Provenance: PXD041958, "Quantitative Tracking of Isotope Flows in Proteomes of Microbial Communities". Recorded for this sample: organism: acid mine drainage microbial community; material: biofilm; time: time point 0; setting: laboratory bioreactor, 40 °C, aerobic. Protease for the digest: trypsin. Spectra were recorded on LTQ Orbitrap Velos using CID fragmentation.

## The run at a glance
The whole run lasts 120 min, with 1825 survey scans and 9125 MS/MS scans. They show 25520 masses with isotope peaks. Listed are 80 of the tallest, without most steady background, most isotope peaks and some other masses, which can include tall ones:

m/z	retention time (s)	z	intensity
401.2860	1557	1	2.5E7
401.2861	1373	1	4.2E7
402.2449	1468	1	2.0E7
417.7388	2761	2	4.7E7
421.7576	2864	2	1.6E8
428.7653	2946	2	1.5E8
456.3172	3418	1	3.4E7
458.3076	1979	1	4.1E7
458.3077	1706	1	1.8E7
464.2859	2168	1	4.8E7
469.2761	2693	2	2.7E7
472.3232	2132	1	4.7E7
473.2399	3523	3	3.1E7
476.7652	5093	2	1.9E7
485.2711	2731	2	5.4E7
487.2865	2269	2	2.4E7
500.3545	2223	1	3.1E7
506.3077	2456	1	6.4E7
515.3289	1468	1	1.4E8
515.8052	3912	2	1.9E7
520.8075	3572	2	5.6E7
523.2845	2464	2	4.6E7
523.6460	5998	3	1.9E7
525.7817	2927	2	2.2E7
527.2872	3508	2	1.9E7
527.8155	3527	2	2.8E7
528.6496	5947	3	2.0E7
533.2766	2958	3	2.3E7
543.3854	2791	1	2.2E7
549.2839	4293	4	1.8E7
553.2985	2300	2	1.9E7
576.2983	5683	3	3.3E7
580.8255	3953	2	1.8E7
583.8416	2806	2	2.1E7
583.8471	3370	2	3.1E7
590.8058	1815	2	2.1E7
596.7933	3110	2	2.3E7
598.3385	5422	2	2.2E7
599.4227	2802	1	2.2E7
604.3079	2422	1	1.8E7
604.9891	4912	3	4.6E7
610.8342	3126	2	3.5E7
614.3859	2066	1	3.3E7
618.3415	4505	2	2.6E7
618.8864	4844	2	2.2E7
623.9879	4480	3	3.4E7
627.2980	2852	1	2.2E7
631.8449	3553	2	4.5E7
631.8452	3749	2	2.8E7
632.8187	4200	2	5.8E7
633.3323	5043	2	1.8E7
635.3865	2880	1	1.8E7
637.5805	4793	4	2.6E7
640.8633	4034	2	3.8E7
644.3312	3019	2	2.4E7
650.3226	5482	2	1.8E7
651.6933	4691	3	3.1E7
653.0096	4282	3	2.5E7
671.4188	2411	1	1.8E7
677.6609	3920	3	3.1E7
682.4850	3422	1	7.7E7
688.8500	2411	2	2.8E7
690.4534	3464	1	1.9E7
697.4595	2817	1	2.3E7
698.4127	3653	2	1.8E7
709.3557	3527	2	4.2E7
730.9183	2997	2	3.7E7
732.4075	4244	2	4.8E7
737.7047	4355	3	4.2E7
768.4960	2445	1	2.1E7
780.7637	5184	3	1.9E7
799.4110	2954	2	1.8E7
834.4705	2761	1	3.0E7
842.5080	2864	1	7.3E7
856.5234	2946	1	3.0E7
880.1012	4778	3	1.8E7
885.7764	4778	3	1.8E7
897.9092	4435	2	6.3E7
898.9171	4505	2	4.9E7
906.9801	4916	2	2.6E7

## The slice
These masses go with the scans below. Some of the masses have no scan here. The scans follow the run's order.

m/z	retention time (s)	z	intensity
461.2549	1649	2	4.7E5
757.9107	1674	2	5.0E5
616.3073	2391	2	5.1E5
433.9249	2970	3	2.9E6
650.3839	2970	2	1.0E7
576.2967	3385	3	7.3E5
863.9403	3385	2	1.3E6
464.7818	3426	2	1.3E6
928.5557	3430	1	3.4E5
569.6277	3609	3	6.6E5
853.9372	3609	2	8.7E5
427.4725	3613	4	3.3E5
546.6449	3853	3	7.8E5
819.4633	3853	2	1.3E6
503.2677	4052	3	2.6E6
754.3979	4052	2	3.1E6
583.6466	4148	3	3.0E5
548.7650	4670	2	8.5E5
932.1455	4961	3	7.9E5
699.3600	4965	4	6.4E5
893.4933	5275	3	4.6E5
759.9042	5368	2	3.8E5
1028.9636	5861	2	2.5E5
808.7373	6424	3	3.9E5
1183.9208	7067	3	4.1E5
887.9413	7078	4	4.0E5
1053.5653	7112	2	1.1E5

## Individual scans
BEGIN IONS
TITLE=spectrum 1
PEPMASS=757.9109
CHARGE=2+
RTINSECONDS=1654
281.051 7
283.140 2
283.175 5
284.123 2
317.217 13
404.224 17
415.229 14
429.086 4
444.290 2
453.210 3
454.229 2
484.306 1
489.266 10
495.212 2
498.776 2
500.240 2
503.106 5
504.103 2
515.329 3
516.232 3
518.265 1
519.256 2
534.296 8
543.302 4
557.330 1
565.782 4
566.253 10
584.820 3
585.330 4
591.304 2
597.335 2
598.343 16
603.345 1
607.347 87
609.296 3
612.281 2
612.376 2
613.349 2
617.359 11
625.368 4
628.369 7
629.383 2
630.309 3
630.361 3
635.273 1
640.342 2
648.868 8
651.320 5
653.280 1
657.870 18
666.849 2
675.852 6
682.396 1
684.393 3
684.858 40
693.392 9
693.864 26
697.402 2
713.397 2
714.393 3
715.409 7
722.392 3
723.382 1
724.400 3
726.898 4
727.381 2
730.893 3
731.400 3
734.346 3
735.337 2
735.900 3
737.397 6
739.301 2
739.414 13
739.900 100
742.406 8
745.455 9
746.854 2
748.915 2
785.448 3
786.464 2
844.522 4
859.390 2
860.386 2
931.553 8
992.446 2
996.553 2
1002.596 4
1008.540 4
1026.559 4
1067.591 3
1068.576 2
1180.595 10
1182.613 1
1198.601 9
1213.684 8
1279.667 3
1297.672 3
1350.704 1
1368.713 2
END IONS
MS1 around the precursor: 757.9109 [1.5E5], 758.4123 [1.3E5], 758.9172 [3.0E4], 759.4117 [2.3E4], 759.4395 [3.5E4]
Proposed peptide: EATPNASVKKGDVAK, 99%
Assignments:
283.140 → int. PNA
284.123 → b3-H2O
317.217 → y3
489.266 → y5
566.253 → b6-H2O
597.335 → int. PNASVK
598.343 → y12-H2O 2+
607.347 → y12 2+
617.359 → y6
648.868 → y13-H2O 2+
653.280 → b7-H2O
657.870 → y13 2+
675.852 → b14-H2O 2+
684.858 → b14 2+
693.392 → y14 2+
745.455 → y7
844.522 → y8
931.553 → y9
1002.596 → y10
1008.540 → b10-H2O
1026.559 → b10
1180.595 → b12-H2O
1198.601 → b12
1213.684 → y12
1279.667 → b13-H2O
1297.672 → b13
1350.704 → b14-H2O
1368.713 → b14

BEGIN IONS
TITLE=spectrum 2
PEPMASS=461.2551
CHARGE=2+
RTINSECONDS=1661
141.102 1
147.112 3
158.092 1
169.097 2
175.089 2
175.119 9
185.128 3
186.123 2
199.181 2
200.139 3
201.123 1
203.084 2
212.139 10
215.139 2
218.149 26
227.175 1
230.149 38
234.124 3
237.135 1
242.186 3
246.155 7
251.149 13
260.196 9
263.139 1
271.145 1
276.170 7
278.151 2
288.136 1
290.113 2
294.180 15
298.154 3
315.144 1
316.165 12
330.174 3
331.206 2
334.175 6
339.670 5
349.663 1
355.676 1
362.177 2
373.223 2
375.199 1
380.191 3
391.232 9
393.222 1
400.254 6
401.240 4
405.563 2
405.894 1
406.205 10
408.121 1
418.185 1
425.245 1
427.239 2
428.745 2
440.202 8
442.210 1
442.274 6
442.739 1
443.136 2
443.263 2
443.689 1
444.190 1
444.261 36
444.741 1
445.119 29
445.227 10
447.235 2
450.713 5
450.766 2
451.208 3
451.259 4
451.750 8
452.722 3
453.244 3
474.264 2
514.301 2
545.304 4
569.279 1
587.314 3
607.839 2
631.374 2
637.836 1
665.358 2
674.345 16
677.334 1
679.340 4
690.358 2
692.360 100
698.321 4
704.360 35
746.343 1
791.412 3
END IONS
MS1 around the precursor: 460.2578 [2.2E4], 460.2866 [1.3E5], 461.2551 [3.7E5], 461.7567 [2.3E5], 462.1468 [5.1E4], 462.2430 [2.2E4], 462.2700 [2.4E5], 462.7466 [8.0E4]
Proposed peptide: no peptide assigned

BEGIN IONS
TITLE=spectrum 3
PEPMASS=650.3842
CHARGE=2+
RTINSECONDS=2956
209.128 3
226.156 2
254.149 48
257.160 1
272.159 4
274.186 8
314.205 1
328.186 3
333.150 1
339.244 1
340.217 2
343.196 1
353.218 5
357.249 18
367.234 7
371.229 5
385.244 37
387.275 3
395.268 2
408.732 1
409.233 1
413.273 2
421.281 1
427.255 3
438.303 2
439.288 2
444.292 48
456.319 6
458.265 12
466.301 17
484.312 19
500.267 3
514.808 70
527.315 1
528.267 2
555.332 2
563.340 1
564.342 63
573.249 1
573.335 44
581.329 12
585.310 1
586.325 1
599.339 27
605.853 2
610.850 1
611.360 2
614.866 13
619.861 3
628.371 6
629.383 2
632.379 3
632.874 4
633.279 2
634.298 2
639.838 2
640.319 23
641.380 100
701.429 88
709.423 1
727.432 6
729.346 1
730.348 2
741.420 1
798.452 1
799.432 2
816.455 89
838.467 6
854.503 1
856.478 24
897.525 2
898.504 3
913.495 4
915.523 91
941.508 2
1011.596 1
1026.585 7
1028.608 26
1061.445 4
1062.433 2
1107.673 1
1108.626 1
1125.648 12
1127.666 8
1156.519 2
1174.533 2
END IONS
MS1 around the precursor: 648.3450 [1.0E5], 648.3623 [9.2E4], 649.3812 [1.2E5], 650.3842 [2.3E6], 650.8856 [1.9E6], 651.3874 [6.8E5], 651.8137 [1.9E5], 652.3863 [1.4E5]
Proposed peptide: ATVIVDKEGIVR, 99%
Assignments:
254.149 → b3-H2O
257.160 → y2-NH3
272.159 → b3
274.186 → y2
314.205 → int. TVI
328.186 → int. IVD
343.196 → int. VDK
357.249 → a4
367.234 → b4-H2O
385.244 → b4
387.275 → y3
408.732 → y7 2+
409.233 → y7 2+ iso1
413.273 → int. TVIV
427.255 → int. VIVD
444.292 → y4
456.319 → a5
458.265 → y8 2+
466.301 → b5-H2O
484.312 → b5
514.808 → y9 2+
564.342 → y10 2+
573.335 → y5
581.329 → b6-H2O
599.339 → b6
614.866 → y11 2+
641.380 → precursor-H2O 2+
701.429 → y6
709.423 → b7-H2O
727.432 → b7
798.452 → y7-H2O
799.432 → y7-NH3
816.455 → y7
838.467 → b8-H2O
856.478 → b8
898.504 → y8-NH3
913.495 → b9
915.523 → y8
1026.585 → b10
1028.608 → y9
1108.626 → b11-NH3
1125.648 → b11
1127.666 → y10

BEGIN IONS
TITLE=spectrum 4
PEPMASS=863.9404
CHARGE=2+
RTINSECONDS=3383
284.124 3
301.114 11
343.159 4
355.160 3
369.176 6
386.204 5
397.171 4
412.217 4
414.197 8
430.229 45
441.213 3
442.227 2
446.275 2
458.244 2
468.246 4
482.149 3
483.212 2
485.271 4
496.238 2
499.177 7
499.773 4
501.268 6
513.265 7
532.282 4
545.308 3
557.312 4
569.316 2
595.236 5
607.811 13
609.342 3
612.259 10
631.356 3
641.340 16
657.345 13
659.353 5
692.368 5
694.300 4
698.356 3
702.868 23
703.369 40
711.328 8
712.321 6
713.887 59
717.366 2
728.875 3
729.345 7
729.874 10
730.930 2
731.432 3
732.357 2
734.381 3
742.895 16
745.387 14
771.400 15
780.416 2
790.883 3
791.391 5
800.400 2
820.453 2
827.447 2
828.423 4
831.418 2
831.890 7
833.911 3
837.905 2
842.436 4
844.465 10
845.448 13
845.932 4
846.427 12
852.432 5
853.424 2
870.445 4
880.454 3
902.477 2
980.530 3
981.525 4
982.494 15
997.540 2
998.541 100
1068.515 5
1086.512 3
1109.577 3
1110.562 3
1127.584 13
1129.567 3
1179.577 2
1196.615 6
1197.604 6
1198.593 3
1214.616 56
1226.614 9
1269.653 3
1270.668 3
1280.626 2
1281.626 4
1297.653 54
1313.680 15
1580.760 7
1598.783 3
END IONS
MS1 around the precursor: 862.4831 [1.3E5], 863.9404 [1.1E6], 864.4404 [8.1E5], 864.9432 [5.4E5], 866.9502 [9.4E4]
Proposed peptide: ANDLVSEPRPFAPGEK, 99%
Assignments:
284.124 → int. PGE
301.114 → b3
343.159 → int. NDL
355.160 → int. APGE
386.204 → a4
397.171 → b4-NH3
412.217 → y4-H2O
414.197 → b4
430.229 → y4
442.227 → int. NDLV
485.271 → a5
496.238 → b5-NH3
499.773 → y9 2+
501.268 → y5
513.265 → b5
569.316 → int. PRPFA
607.811 → y11 2+
657.345 → y12 2+
711.328 → b7-H2O
713.887 → y13 2+
717.366 → b14-H2O 2+
729.345 → b7
745.387 → y7
771.400 → y14 2+
790.883 → b15 2+
791.391 → b15 2+ iso1
828.423 → y15 2+
980.530 → y9-H2O
982.494 → b9
998.541 → y9
1109.577 → y10-H2O
1110.562 → y10-NH3
1127.584 → y10
1214.616 → y11
1226.614 → b11
1269.653 → a12
1280.626 → b12-NH3
1281.626 → b12-NH3 iso1
1297.653 → b12
1313.680 → y12
1580.760 → b15

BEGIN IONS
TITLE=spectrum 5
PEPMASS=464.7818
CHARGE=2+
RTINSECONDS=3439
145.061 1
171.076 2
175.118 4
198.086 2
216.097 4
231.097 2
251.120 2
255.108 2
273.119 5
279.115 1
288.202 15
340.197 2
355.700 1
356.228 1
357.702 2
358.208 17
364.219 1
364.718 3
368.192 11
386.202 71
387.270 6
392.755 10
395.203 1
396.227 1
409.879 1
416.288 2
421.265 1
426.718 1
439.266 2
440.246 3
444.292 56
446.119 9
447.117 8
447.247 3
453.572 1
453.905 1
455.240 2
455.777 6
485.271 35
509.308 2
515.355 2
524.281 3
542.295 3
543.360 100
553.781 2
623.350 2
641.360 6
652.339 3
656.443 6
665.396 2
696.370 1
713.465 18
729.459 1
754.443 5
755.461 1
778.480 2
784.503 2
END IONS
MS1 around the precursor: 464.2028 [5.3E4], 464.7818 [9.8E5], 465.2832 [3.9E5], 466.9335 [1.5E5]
Proposed peptide: SGAGIVGVIR, 99%
Assignments:
145.061 → b2
175.118 → y1
198.086 → b3-H2O
216.097 → b3
255.108 → b4-H2O
273.119 → b4
288.202 → y2
358.208 → a5
368.192 → b5-H2O
386.202 → b5
387.270 → y3
392.755 → y8 2+
421.265 → y9 2+
444.292 → y4
455.777 → precursor-H2O 2+
485.271 → b6
524.281 → b7-H2O
542.295 → b7
543.360 → y5
623.350 → b8-H2O
641.360 → b8
656.443 → y6
713.465 → y7
754.443 → b9
784.503 → y8

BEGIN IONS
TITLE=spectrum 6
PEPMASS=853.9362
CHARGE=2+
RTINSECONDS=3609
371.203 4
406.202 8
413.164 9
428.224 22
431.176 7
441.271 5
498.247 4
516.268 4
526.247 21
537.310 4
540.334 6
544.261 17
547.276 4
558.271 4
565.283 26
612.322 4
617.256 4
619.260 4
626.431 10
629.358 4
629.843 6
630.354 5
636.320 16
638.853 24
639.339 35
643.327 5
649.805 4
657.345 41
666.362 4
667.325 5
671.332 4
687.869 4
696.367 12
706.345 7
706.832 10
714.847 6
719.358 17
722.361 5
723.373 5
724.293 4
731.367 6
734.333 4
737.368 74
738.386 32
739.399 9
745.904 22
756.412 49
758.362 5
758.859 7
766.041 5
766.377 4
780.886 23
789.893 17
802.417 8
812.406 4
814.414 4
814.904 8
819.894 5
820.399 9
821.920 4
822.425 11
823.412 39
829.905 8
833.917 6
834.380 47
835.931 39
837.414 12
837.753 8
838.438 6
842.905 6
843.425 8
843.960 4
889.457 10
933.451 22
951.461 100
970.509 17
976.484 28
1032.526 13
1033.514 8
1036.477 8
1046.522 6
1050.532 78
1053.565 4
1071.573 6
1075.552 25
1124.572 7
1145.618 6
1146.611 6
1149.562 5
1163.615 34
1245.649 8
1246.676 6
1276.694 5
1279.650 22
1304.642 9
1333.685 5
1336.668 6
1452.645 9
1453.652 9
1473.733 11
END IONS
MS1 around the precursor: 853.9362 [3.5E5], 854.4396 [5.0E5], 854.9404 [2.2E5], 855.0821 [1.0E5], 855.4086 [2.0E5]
Proposed peptide: SQ[Deamidated]VDLLVVDTAHGHSK, 99%
Assignments:
371.203 → y3
413.164 → b4-H2O
428.224 → y4
431.176 → b4
441.271 → int. VDLL
516.268 → a5
526.247 → b5-H2O
544.261 → b5
547.276 → y5-H2O
565.283 → y5
629.843 → y12-H2O 2+
636.320 → y6
638.853 → y12 2+
639.339 → b6-H2O
657.345 → b6
696.367 → y13 2+
719.358 → y7-H2O
737.368 → y7
745.904 → y14 2+
756.412 → b7
780.886 → b15 2+
834.380 → y8-H2O
933.451 → y9-H2O
951.461 → y9
970.509 → b9
1032.526 → y10-H2O
1050.532 → y10
1124.572 → b11-H2O
1163.615 → y11
1276.694 → y12
1279.650 → b12
1336.668 → b13
1473.733 → b14

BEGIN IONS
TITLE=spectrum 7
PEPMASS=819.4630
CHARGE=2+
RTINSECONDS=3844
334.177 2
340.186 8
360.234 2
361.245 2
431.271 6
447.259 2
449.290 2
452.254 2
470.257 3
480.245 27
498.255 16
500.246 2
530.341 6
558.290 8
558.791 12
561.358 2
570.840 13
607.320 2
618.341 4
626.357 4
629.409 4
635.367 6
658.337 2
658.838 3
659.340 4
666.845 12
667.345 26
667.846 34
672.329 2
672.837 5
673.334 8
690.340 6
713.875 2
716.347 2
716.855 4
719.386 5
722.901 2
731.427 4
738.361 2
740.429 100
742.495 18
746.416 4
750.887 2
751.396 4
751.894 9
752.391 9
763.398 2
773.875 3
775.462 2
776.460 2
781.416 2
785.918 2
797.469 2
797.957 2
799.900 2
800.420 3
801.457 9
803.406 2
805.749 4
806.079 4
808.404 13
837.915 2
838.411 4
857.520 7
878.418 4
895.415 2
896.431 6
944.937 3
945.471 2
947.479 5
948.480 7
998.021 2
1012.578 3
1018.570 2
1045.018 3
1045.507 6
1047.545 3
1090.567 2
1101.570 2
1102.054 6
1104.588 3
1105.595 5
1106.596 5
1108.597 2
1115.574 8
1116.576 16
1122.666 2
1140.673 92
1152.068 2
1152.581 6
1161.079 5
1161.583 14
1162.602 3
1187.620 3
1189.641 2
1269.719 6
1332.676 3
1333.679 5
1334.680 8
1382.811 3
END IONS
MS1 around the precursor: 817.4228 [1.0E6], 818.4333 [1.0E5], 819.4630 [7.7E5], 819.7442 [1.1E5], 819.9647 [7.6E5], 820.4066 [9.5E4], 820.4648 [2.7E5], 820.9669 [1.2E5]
Proposed peptide: GTPLEPSVDIVVAGRK, 99%
Assignments:
340.186 → int. PLE
360.234 → y3
431.271 → y4
470.257 → a5
480.245 → b5-H2O
498.255 → b5
530.341 → y5
570.840 → y11 2+
626.357 → y12-H2O 2+
629.409 → y6
635.367 → y12 2+
731.427 → y14-H2O 2+
740.429 → y14 2+
742.495 → y7
746.416 → b15 2+
763.398 → b8-H2O
781.416 → b8
857.520 → y8
878.418 → b9-H2O
896.431 → b9
1090.567 → b11-H2O
1108.597 → b11
1122.666 → y11-H2O
1140.673 → y11
1189.641 → b12-H2O
1269.719 → y12
1382.811 → y13

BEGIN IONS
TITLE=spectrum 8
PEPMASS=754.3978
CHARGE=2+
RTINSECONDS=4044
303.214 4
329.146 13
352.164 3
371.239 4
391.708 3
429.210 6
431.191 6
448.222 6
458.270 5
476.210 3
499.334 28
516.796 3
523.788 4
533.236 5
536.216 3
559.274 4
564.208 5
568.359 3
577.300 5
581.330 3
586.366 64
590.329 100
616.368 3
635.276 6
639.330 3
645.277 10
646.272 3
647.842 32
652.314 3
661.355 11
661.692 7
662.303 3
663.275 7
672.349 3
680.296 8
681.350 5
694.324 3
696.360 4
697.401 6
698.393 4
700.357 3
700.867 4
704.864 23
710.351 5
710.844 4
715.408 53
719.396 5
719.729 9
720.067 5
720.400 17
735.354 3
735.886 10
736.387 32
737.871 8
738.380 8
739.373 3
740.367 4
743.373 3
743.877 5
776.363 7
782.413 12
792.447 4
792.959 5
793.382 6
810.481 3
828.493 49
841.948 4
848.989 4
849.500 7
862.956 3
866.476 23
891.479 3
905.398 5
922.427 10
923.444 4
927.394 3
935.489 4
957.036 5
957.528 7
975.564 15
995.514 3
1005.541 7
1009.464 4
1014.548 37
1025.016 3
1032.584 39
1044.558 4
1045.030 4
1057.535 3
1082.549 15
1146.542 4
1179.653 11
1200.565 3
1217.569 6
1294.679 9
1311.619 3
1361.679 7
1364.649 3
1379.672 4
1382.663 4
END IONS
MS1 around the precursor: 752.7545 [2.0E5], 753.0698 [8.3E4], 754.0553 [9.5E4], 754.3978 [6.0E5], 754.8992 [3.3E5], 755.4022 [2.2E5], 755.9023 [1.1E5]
Proposed peptide: VNDFGFIESPVRK, 99%
Assignments:
303.214 → y2
329.146 → b3
352.164 → int. FGF
448.222 → a4
476.210 → b4
499.334 → y4
516.796 → y9 2+
533.236 → b5
568.359 → y5-H2O
581.330 → y10-H2O 2+
586.366 → y5
590.329 → y10 2+
639.330 → y11-NH3 2+
647.842 → y11 2+
663.275 → b6-NH3
672.349 → b12-H2O 2+
680.296 → b6
681.350 → b12 2+
697.401 → y6-H2O
704.864 → y12 2+
715.408 → y6
776.363 → b7-NH3
793.382 → b7
810.481 → y7-H2O
828.493 → y7
905.398 → b8-NH3
922.427 → b8
975.564 → y8
1009.464 → b9
1032.584 → y9
1179.653 → y10
1294.679 → y11
1361.679 → b12

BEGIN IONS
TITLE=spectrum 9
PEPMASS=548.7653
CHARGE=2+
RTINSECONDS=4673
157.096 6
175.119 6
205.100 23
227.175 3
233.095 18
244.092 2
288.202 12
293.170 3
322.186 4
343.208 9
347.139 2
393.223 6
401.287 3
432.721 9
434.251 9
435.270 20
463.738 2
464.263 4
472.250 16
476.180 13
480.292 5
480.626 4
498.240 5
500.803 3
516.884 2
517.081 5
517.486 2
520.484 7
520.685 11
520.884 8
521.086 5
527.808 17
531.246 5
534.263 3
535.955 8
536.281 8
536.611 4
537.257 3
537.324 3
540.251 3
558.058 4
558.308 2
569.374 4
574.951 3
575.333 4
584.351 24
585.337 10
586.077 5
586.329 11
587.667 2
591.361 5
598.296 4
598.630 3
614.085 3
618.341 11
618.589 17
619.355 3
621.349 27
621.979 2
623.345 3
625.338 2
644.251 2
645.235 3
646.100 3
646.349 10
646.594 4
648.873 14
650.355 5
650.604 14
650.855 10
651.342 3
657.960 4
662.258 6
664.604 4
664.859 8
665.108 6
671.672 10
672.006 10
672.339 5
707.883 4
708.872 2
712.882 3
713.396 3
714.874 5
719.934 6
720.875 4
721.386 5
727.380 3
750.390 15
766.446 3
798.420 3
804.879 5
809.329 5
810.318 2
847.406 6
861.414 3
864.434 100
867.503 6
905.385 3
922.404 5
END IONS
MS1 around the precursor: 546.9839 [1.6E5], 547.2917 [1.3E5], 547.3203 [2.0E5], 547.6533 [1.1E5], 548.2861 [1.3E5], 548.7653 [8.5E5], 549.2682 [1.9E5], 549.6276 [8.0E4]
Proposed peptide: TMNQ[Deamidated]WFLR, 99%
Assignments:
175.119 → y1
205.100 → a2
233.095 → b2
288.202 → y2
347.139 → b3
432.721 → y6 2+
435.270 → y3
476.180 → b4
498.240 → y7 2+
540.251 → precursor-NH3 2+
621.349 → y4
644.251 → b5-H2O
645.235 → b5-NH3
662.258 → b5
750.390 → y5
809.329 → b6
847.406 → y6-NH3
864.434 → y6
905.385 → b7-NH3
922.404 → b7

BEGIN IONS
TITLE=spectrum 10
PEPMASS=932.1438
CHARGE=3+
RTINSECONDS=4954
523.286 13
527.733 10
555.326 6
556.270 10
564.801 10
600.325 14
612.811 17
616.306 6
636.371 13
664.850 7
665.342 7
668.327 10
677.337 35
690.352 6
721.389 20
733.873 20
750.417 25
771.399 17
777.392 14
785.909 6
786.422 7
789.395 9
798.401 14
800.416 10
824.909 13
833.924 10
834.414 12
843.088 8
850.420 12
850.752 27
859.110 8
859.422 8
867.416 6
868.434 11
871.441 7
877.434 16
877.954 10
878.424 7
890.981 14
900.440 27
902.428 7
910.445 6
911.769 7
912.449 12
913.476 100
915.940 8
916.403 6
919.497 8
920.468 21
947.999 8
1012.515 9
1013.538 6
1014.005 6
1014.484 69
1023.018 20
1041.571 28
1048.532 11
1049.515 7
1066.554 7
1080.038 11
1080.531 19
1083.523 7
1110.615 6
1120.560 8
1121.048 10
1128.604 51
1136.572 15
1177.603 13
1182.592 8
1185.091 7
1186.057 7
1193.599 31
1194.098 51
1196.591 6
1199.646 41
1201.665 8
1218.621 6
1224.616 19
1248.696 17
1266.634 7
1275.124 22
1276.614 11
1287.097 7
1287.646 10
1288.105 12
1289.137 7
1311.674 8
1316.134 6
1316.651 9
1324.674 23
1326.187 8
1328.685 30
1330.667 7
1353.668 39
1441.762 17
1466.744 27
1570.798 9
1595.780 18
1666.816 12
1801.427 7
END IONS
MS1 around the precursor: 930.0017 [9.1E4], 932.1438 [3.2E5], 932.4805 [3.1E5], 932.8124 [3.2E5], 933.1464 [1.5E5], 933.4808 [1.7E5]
Proposed peptide: GLRDLSEENPLEIEASKYNLNYVK, 99%
Assignments:
523.286 → y4
555.326 → b5
556.270 → b10 2+
564.801 → y9 2+
600.325 → y10 2+
612.811 → b11 2+
636.371 → y5
664.850 → y11 2+
668.327 → b12-H2O 2+
677.337 → b12 2+
721.389 → y12 2+
733.873 → b13 2+
750.417 → y6
771.399 → b7
777.392 → y13-NH3 2+
785.909 → y13 2+
789.395 → b14-H2O 2+
798.401 → b14 2+
824.909 → b15-H2O 2+
833.924 → b15 2+
868.434 → b16-H2O 2+
877.434 → b16 2+
890.981 → y15 2+
900.440 → b8
913.476 → y7
947.999 → y16 2+
1012.515 → y17 2+
1014.005 → b18-H2O 2+
1014.484 → b9
1023.018 → b18 2+
1041.571 → y8
1080.038 → b19 2+
1080.531 → b19 2+ iso1
1110.615 → y9-H2O
1120.560 → y19 2+
1128.604 → y9
1136.572 → b20 2+
1185.091 → b21-NH3 2+
1193.599 → b21 2+
1194.098 → b21 2+ iso1
1199.646 → y10
1224.616 → b11
1266.634 → b22-NH3 2+
1275.124 → b22 2+
1311.674 → y11-NH3
1316.134 → b23-NH3 2+
1324.674 → b23 2+
1328.685 → y11
1353.668 → b12
1441.762 → y12
1466.744 → b13
1570.798 → y13
1595.780 → b14
1666.816 → b15

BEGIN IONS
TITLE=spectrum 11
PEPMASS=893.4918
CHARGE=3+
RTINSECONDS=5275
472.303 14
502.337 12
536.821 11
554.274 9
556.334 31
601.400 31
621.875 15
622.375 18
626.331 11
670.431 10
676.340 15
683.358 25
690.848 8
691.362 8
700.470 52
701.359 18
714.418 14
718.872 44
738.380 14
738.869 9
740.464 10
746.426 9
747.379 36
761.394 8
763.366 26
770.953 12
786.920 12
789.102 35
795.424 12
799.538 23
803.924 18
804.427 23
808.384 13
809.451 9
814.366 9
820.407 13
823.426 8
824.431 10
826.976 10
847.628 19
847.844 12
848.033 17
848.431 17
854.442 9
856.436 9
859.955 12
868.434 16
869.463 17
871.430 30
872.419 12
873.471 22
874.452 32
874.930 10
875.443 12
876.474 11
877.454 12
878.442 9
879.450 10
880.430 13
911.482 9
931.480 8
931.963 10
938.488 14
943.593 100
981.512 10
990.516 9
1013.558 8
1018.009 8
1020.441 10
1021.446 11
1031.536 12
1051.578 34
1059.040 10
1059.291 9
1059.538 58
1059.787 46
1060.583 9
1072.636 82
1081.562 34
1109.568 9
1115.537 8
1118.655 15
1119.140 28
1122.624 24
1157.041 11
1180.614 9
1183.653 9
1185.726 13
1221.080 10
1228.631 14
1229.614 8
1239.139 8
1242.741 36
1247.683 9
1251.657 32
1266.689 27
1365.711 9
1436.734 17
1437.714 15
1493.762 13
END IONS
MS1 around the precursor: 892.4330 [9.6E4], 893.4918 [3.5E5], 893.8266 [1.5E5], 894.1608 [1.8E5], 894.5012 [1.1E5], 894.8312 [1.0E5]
Proposed peptide: ALEEPLRQ[Deamidated]IAQ[Deamidated]NAGLEGSVVVQKVK, 99%
Assignments:
472.303 → y9 2+
502.337 → y4
536.821 → y10 2+
601.400 → y5
621.875 → y12 2+
622.375 → y12 2+ iso1
626.331 → b11 2+
683.358 → b12 2+
700.470 → y6
714.418 → y14 2+
718.872 → b13 2+
738.380 → b14-H2O 2+
738.869 → b14-NH3 2+
747.379 → b14 2+
789.102 → y22 3+
799.538 → y7
803.924 → b15 2+
804.427 → b15 2+ iso1
809.451 → b7
931.480 → b18-H2O 2+
931.963 → b18-NH3 2+
938.488 → b8
943.593 → y9
1013.558 → y19 2+
1051.578 → b9
1072.636 → y10
1122.624 → b10
1185.726 → y11
1242.741 → y12
1247.683 → y23 2+
1251.657 → b11
1266.689 → b24 2+
1365.711 → b12
1436.734 → b13
1493.762 → b14

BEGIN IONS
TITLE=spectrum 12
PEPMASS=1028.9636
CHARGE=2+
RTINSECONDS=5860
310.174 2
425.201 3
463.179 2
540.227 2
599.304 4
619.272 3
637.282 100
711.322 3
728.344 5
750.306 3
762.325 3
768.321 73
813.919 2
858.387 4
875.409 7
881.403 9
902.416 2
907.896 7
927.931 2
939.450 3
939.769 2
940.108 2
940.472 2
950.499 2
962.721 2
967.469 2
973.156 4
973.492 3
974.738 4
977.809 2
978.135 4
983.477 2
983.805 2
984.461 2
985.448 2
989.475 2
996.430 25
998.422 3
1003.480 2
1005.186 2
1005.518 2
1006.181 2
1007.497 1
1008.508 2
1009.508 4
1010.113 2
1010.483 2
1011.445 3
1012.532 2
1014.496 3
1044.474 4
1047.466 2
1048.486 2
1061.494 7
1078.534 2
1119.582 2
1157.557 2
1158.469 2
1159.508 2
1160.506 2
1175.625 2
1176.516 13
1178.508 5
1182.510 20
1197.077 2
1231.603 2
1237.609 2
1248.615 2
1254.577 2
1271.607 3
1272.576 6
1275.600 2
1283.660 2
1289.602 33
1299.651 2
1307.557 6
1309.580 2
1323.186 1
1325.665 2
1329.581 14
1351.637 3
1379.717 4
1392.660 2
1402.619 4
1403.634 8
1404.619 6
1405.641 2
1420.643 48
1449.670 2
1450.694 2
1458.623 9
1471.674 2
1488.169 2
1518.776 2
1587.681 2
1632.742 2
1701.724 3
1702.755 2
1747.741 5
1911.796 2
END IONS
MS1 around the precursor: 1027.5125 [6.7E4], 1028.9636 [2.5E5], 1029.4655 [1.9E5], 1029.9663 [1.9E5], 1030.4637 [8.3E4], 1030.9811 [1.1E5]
Proposed peptide: IQ[Deamidated]INEEFWDIMPDDYK, 98%
Assignments:
310.174 → y2
425.201 → y3
540.227 → y4
599.304 → b5
619.272 → y5-H2O
637.282 → y5
711.322 → b6-NH3
728.344 → b6
750.306 → y6-H2O
768.321 → y6
858.387 → b7-NH3
875.409 → b7
881.403 → y7
907.896 → y14 2+
996.430 → y8
1044.474 → b8-NH3
1061.494 → b8
1176.516 → b9
1182.510 → y9
1271.607 → b10-H2O
1272.576 → b10-NH3
1289.602 → b10
1329.581 → y10
1402.619 → b11-H2O
1403.634 → b11-NH3
1420.643 → b11
1458.623 → y11
1587.681 → y12
1632.742 → b13
1701.724 → y13
1747.741 → b14

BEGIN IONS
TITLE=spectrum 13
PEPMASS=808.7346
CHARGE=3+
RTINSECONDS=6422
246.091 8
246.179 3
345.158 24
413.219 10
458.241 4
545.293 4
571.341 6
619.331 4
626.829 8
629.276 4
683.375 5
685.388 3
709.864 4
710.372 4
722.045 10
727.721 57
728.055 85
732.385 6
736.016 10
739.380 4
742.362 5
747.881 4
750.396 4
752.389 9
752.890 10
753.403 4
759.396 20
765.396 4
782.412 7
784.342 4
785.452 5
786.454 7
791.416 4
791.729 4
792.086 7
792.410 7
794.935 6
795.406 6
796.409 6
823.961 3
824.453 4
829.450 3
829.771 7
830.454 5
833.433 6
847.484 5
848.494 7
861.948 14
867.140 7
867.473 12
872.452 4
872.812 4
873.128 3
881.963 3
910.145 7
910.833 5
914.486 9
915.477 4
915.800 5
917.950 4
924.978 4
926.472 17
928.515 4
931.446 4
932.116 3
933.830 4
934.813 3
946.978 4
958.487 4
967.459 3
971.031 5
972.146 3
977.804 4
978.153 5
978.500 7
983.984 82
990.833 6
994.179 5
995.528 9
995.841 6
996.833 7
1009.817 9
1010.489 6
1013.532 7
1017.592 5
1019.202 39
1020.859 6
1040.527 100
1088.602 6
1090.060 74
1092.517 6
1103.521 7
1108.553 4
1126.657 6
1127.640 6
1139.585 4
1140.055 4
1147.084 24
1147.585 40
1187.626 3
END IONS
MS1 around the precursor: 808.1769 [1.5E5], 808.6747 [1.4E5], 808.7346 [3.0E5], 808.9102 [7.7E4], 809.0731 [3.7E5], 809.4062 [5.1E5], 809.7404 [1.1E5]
Proposed peptide: MNVLDQ[Deamidated]VEQ[Deamidated]LYFKENPIDVK, 99%
Assignments:
246.091 → b2
246.179 → y2
345.158 → b3
458.241 → b4
545.293 → y9 2+
571.341 → y5
626.829 → y10 2+
683.375 → y11 2+
685.388 → y6
739.380 → y12-NH3 2+
784.342 → b7-NH3
796.409 → y7-H2O
861.948 → y14 2+
917.950 → y15-NH3 2+
926.472 → y15 2+
967.459 → b16-NH3 2+
983.984 → y16 2+
1040.527 → y17 2+
1090.060 → y18 2+
1147.084 → y19 2+
1147.585 → y19 2+ iso1

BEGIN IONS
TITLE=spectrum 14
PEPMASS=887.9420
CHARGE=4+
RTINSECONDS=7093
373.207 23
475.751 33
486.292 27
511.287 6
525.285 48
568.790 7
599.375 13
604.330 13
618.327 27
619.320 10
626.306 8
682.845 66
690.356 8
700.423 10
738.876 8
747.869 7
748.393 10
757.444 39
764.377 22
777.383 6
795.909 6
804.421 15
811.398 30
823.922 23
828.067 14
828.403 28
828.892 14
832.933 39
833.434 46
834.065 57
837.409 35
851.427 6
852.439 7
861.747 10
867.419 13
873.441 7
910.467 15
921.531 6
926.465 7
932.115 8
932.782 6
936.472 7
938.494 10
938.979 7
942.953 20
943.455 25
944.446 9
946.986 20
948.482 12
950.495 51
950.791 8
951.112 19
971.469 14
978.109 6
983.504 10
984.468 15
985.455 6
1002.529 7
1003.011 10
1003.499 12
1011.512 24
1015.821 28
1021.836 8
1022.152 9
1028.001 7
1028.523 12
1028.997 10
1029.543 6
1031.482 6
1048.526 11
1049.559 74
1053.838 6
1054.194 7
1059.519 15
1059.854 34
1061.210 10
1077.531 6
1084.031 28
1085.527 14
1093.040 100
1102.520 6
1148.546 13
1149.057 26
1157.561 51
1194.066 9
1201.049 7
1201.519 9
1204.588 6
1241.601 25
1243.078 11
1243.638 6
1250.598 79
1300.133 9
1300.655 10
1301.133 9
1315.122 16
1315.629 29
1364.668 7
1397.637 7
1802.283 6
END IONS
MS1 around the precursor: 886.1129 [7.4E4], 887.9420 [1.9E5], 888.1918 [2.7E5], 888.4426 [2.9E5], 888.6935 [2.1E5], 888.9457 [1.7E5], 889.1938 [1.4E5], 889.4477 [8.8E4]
Proposed peptide: VIDHSGVEIVWEYEDIGLDCLDKYGTLLPEK, 99%
Assignments:
373.207 → y3
475.751 → b9 2+
486.292 → y4
525.285 → b10 2+
599.375 → y5
618.327 → b11 2+
682.845 → b12 2+
700.423 → y6
738.876 → y13-H2O 2+
757.444 → y7
764.377 → b13 2+
795.909 → y14-NH3 2+
804.421 → y14 2+
823.922 → y15-H2O 2+
828.892 → b14 2+
832.933 → y15 2+
833.434 → y15 2+ iso1
834.065 → y21 3+
837.409 → b8
942.953 → b16 2+
943.455 → b16 2+ iso1
946.986 → y17 2+
950.495 → b9
971.469 → b17 2+
1011.512 → y18 2+
1021.836 → b27 3+
1028.001 → b18 2+
1049.559 → b10
1059.519 → b28 3+
1059.854 → b28 3+ iso1
1084.031 → y19-H2O 2+
1085.527 → b19 2+
1093.040 → y19 2+
1148.546 → y20-H2O 2+
1149.057 → y20-NH3 2+
1157.561 → y20 2+
1241.601 → y21-H2O 2+
1250.598 → y21 2+
1300.133 → y22 2+
1315.122 → b23 2+
1315.629 → b23 2+ iso1
1364.668 → b12

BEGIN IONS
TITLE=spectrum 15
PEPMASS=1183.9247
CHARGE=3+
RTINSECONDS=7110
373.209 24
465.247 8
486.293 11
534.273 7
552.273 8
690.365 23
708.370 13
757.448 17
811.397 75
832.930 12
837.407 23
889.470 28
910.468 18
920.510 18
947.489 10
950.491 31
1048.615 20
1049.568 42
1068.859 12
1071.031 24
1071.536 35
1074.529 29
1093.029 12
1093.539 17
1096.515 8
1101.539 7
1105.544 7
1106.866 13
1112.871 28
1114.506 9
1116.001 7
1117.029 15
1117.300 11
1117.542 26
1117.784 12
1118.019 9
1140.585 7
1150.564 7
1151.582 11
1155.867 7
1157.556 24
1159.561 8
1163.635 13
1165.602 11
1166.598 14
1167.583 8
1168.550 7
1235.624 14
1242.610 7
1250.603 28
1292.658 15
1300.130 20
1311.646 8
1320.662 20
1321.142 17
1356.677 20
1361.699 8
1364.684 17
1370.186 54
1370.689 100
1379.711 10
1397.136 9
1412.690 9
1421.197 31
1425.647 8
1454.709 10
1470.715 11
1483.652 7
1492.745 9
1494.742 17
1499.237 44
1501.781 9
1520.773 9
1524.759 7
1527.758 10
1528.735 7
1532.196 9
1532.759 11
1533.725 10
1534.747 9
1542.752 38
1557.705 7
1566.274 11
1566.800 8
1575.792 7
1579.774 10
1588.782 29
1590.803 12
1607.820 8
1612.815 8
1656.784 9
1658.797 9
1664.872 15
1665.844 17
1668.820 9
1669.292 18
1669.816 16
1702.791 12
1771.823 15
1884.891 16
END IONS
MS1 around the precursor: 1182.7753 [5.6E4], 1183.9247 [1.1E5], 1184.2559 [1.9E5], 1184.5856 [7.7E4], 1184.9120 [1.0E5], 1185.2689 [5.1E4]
Proposed peptide: VIDHSGVEIVWEYEDIGLDCLDKYGTLLPEK isolated at M+1, 99%
Assignments:
373.209 → y3
465.247 → b4
486.293 → y4
534.273 → b5-H2O
552.273 → b5
690.365 → y12 2+
708.370 → b7
757.448 → y7
832.930 → y15 2+
837.407 → b8
889.470 → y16 2+
920.510 → y8
950.491 → b9
1048.615 → y9
1049.568 → b10
1074.529 → y28 3+
1093.029 → y19 2+
1093.539 → y19 2+ iso1
1112.871 → y29 3+
1150.564 → y30 3+
1157.556 → y20 2+
1163.635 → y10
1235.624 → b11
1250.603 → y21 2+
1300.130 → y22 2+
1356.677 → y23 2+
1361.699 → y12-H2O
1364.684 → b12
1379.711 → y12
1412.690 → y24-NH3 2+
1421.197 → y24 2+
1470.715 → y25 2+
1494.742 → y13
1499.237 → y26 2+
1527.758 → b13
1533.725 → y27-H2O 2+
1542.752 → y27 2+
1579.774 → b28-H2O 2+
1588.782 → b28 2+
1590.803 → y14-NH3
1607.820 → y14
1656.784 → b14
1664.872 → y15
1668.820 → y29 2+
1771.823 → b15
1884.891 → b16

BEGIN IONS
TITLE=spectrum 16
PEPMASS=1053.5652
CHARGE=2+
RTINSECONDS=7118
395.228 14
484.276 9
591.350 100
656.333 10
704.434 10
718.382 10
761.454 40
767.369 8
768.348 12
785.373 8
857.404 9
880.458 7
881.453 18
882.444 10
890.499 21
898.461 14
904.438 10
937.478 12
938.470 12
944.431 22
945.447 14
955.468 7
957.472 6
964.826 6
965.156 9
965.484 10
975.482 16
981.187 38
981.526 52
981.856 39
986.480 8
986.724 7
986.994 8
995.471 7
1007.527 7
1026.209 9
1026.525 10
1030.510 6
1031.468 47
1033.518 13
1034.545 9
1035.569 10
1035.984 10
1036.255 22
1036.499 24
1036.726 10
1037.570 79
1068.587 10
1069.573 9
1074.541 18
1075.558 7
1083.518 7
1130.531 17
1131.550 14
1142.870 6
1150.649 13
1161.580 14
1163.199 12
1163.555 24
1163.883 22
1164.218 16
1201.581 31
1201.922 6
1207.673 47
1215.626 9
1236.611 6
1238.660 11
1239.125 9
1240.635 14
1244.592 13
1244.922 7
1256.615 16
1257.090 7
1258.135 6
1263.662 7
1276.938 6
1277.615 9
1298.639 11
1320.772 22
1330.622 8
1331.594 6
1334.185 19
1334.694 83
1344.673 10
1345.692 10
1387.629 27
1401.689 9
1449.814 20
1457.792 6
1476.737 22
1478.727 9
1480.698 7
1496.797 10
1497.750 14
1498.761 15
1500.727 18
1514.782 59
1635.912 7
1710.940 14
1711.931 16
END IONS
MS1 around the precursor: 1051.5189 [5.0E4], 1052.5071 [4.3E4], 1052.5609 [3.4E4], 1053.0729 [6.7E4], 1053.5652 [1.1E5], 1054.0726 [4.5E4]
Proposed peptide: ELLNWELGIFEGLPVTFK isolated at M+1, 99%
Assignments:
395.228 → y3
591.350 → y5
656.333 → b5
704.434 → y6
761.454 → y7
767.369 → b6-H2O
768.348 → b6-NH3
785.373 → b6
880.458 → b7-H2O
881.453 → b7-NH3
890.499 → y8
898.461 → b7
937.478 → b8-H2O
938.470 → b8-NH3
1037.570 → y9
1068.587 → b9
1150.649 → y10
1207.673 → y11
1215.626 → b10
1320.772 → y12
1344.673 → b11
1401.689 → b12
1449.814 → y13
1496.797 → b13-H2O
1497.750 → b13-NH3
1498.761 → b13-NH3 iso1
1514.782 → b13
1710.940 → b15
1711.931 → b15 iso1

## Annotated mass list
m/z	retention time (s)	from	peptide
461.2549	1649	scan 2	unassigned
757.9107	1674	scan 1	EATPNASVKKGDVAK
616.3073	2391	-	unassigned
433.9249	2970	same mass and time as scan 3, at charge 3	ATVIVDKEGIVR
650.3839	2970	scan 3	ATVIVDKEGIVR
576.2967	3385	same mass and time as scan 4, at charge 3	ANDLVSEPRPFAPGEK
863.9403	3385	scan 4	ANDLVSEPRPFAPGEK
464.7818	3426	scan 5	SGAGIVGVIR
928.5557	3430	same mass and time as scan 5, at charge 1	SGAGIVGVIR
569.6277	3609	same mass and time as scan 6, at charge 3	SQ[Deamidated]VDLLVVDTAHGHSK
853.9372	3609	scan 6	SQ[Deamidated]VDLLVVDTAHGHSK
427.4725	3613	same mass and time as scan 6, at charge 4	SQ[Deamidated]VDLLVVDTAHGHSK
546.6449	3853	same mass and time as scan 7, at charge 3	GTPLEPSVDIVVAGRK
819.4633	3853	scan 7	GTPLEPSVDIVVAGRK
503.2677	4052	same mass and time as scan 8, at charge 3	VNDFGFIESPVRK
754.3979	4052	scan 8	VNDFGFIESPVRK
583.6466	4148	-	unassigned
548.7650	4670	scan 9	TMNQ[Deamidated]WFLR
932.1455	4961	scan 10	GLRDLSEENPLEIEASKYNLNYVK
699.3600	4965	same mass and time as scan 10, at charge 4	GLRDLSEENPLEIEASKYNLNYVK
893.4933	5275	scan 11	ALEEPLRQ[Deamidated]IAQ[Deamidated]NAGLEGSVVVQKVK
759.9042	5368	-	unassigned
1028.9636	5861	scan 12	IQ[Deamidated]INEEFWDIMPDDYK
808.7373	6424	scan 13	MNVLDQ[Deamidated]VEQ[Deamidated]LYFKENPIDVK
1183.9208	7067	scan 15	VIDHSGVEIVWEYEDIGLDCLDKYGTLLPEK isolated at M+1
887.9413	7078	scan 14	VIDHSGVEIVWEYEDIGLDCLDKYGTLLPEK
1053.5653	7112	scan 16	ELLNWELGIFEGLPVTFK isolated at M+1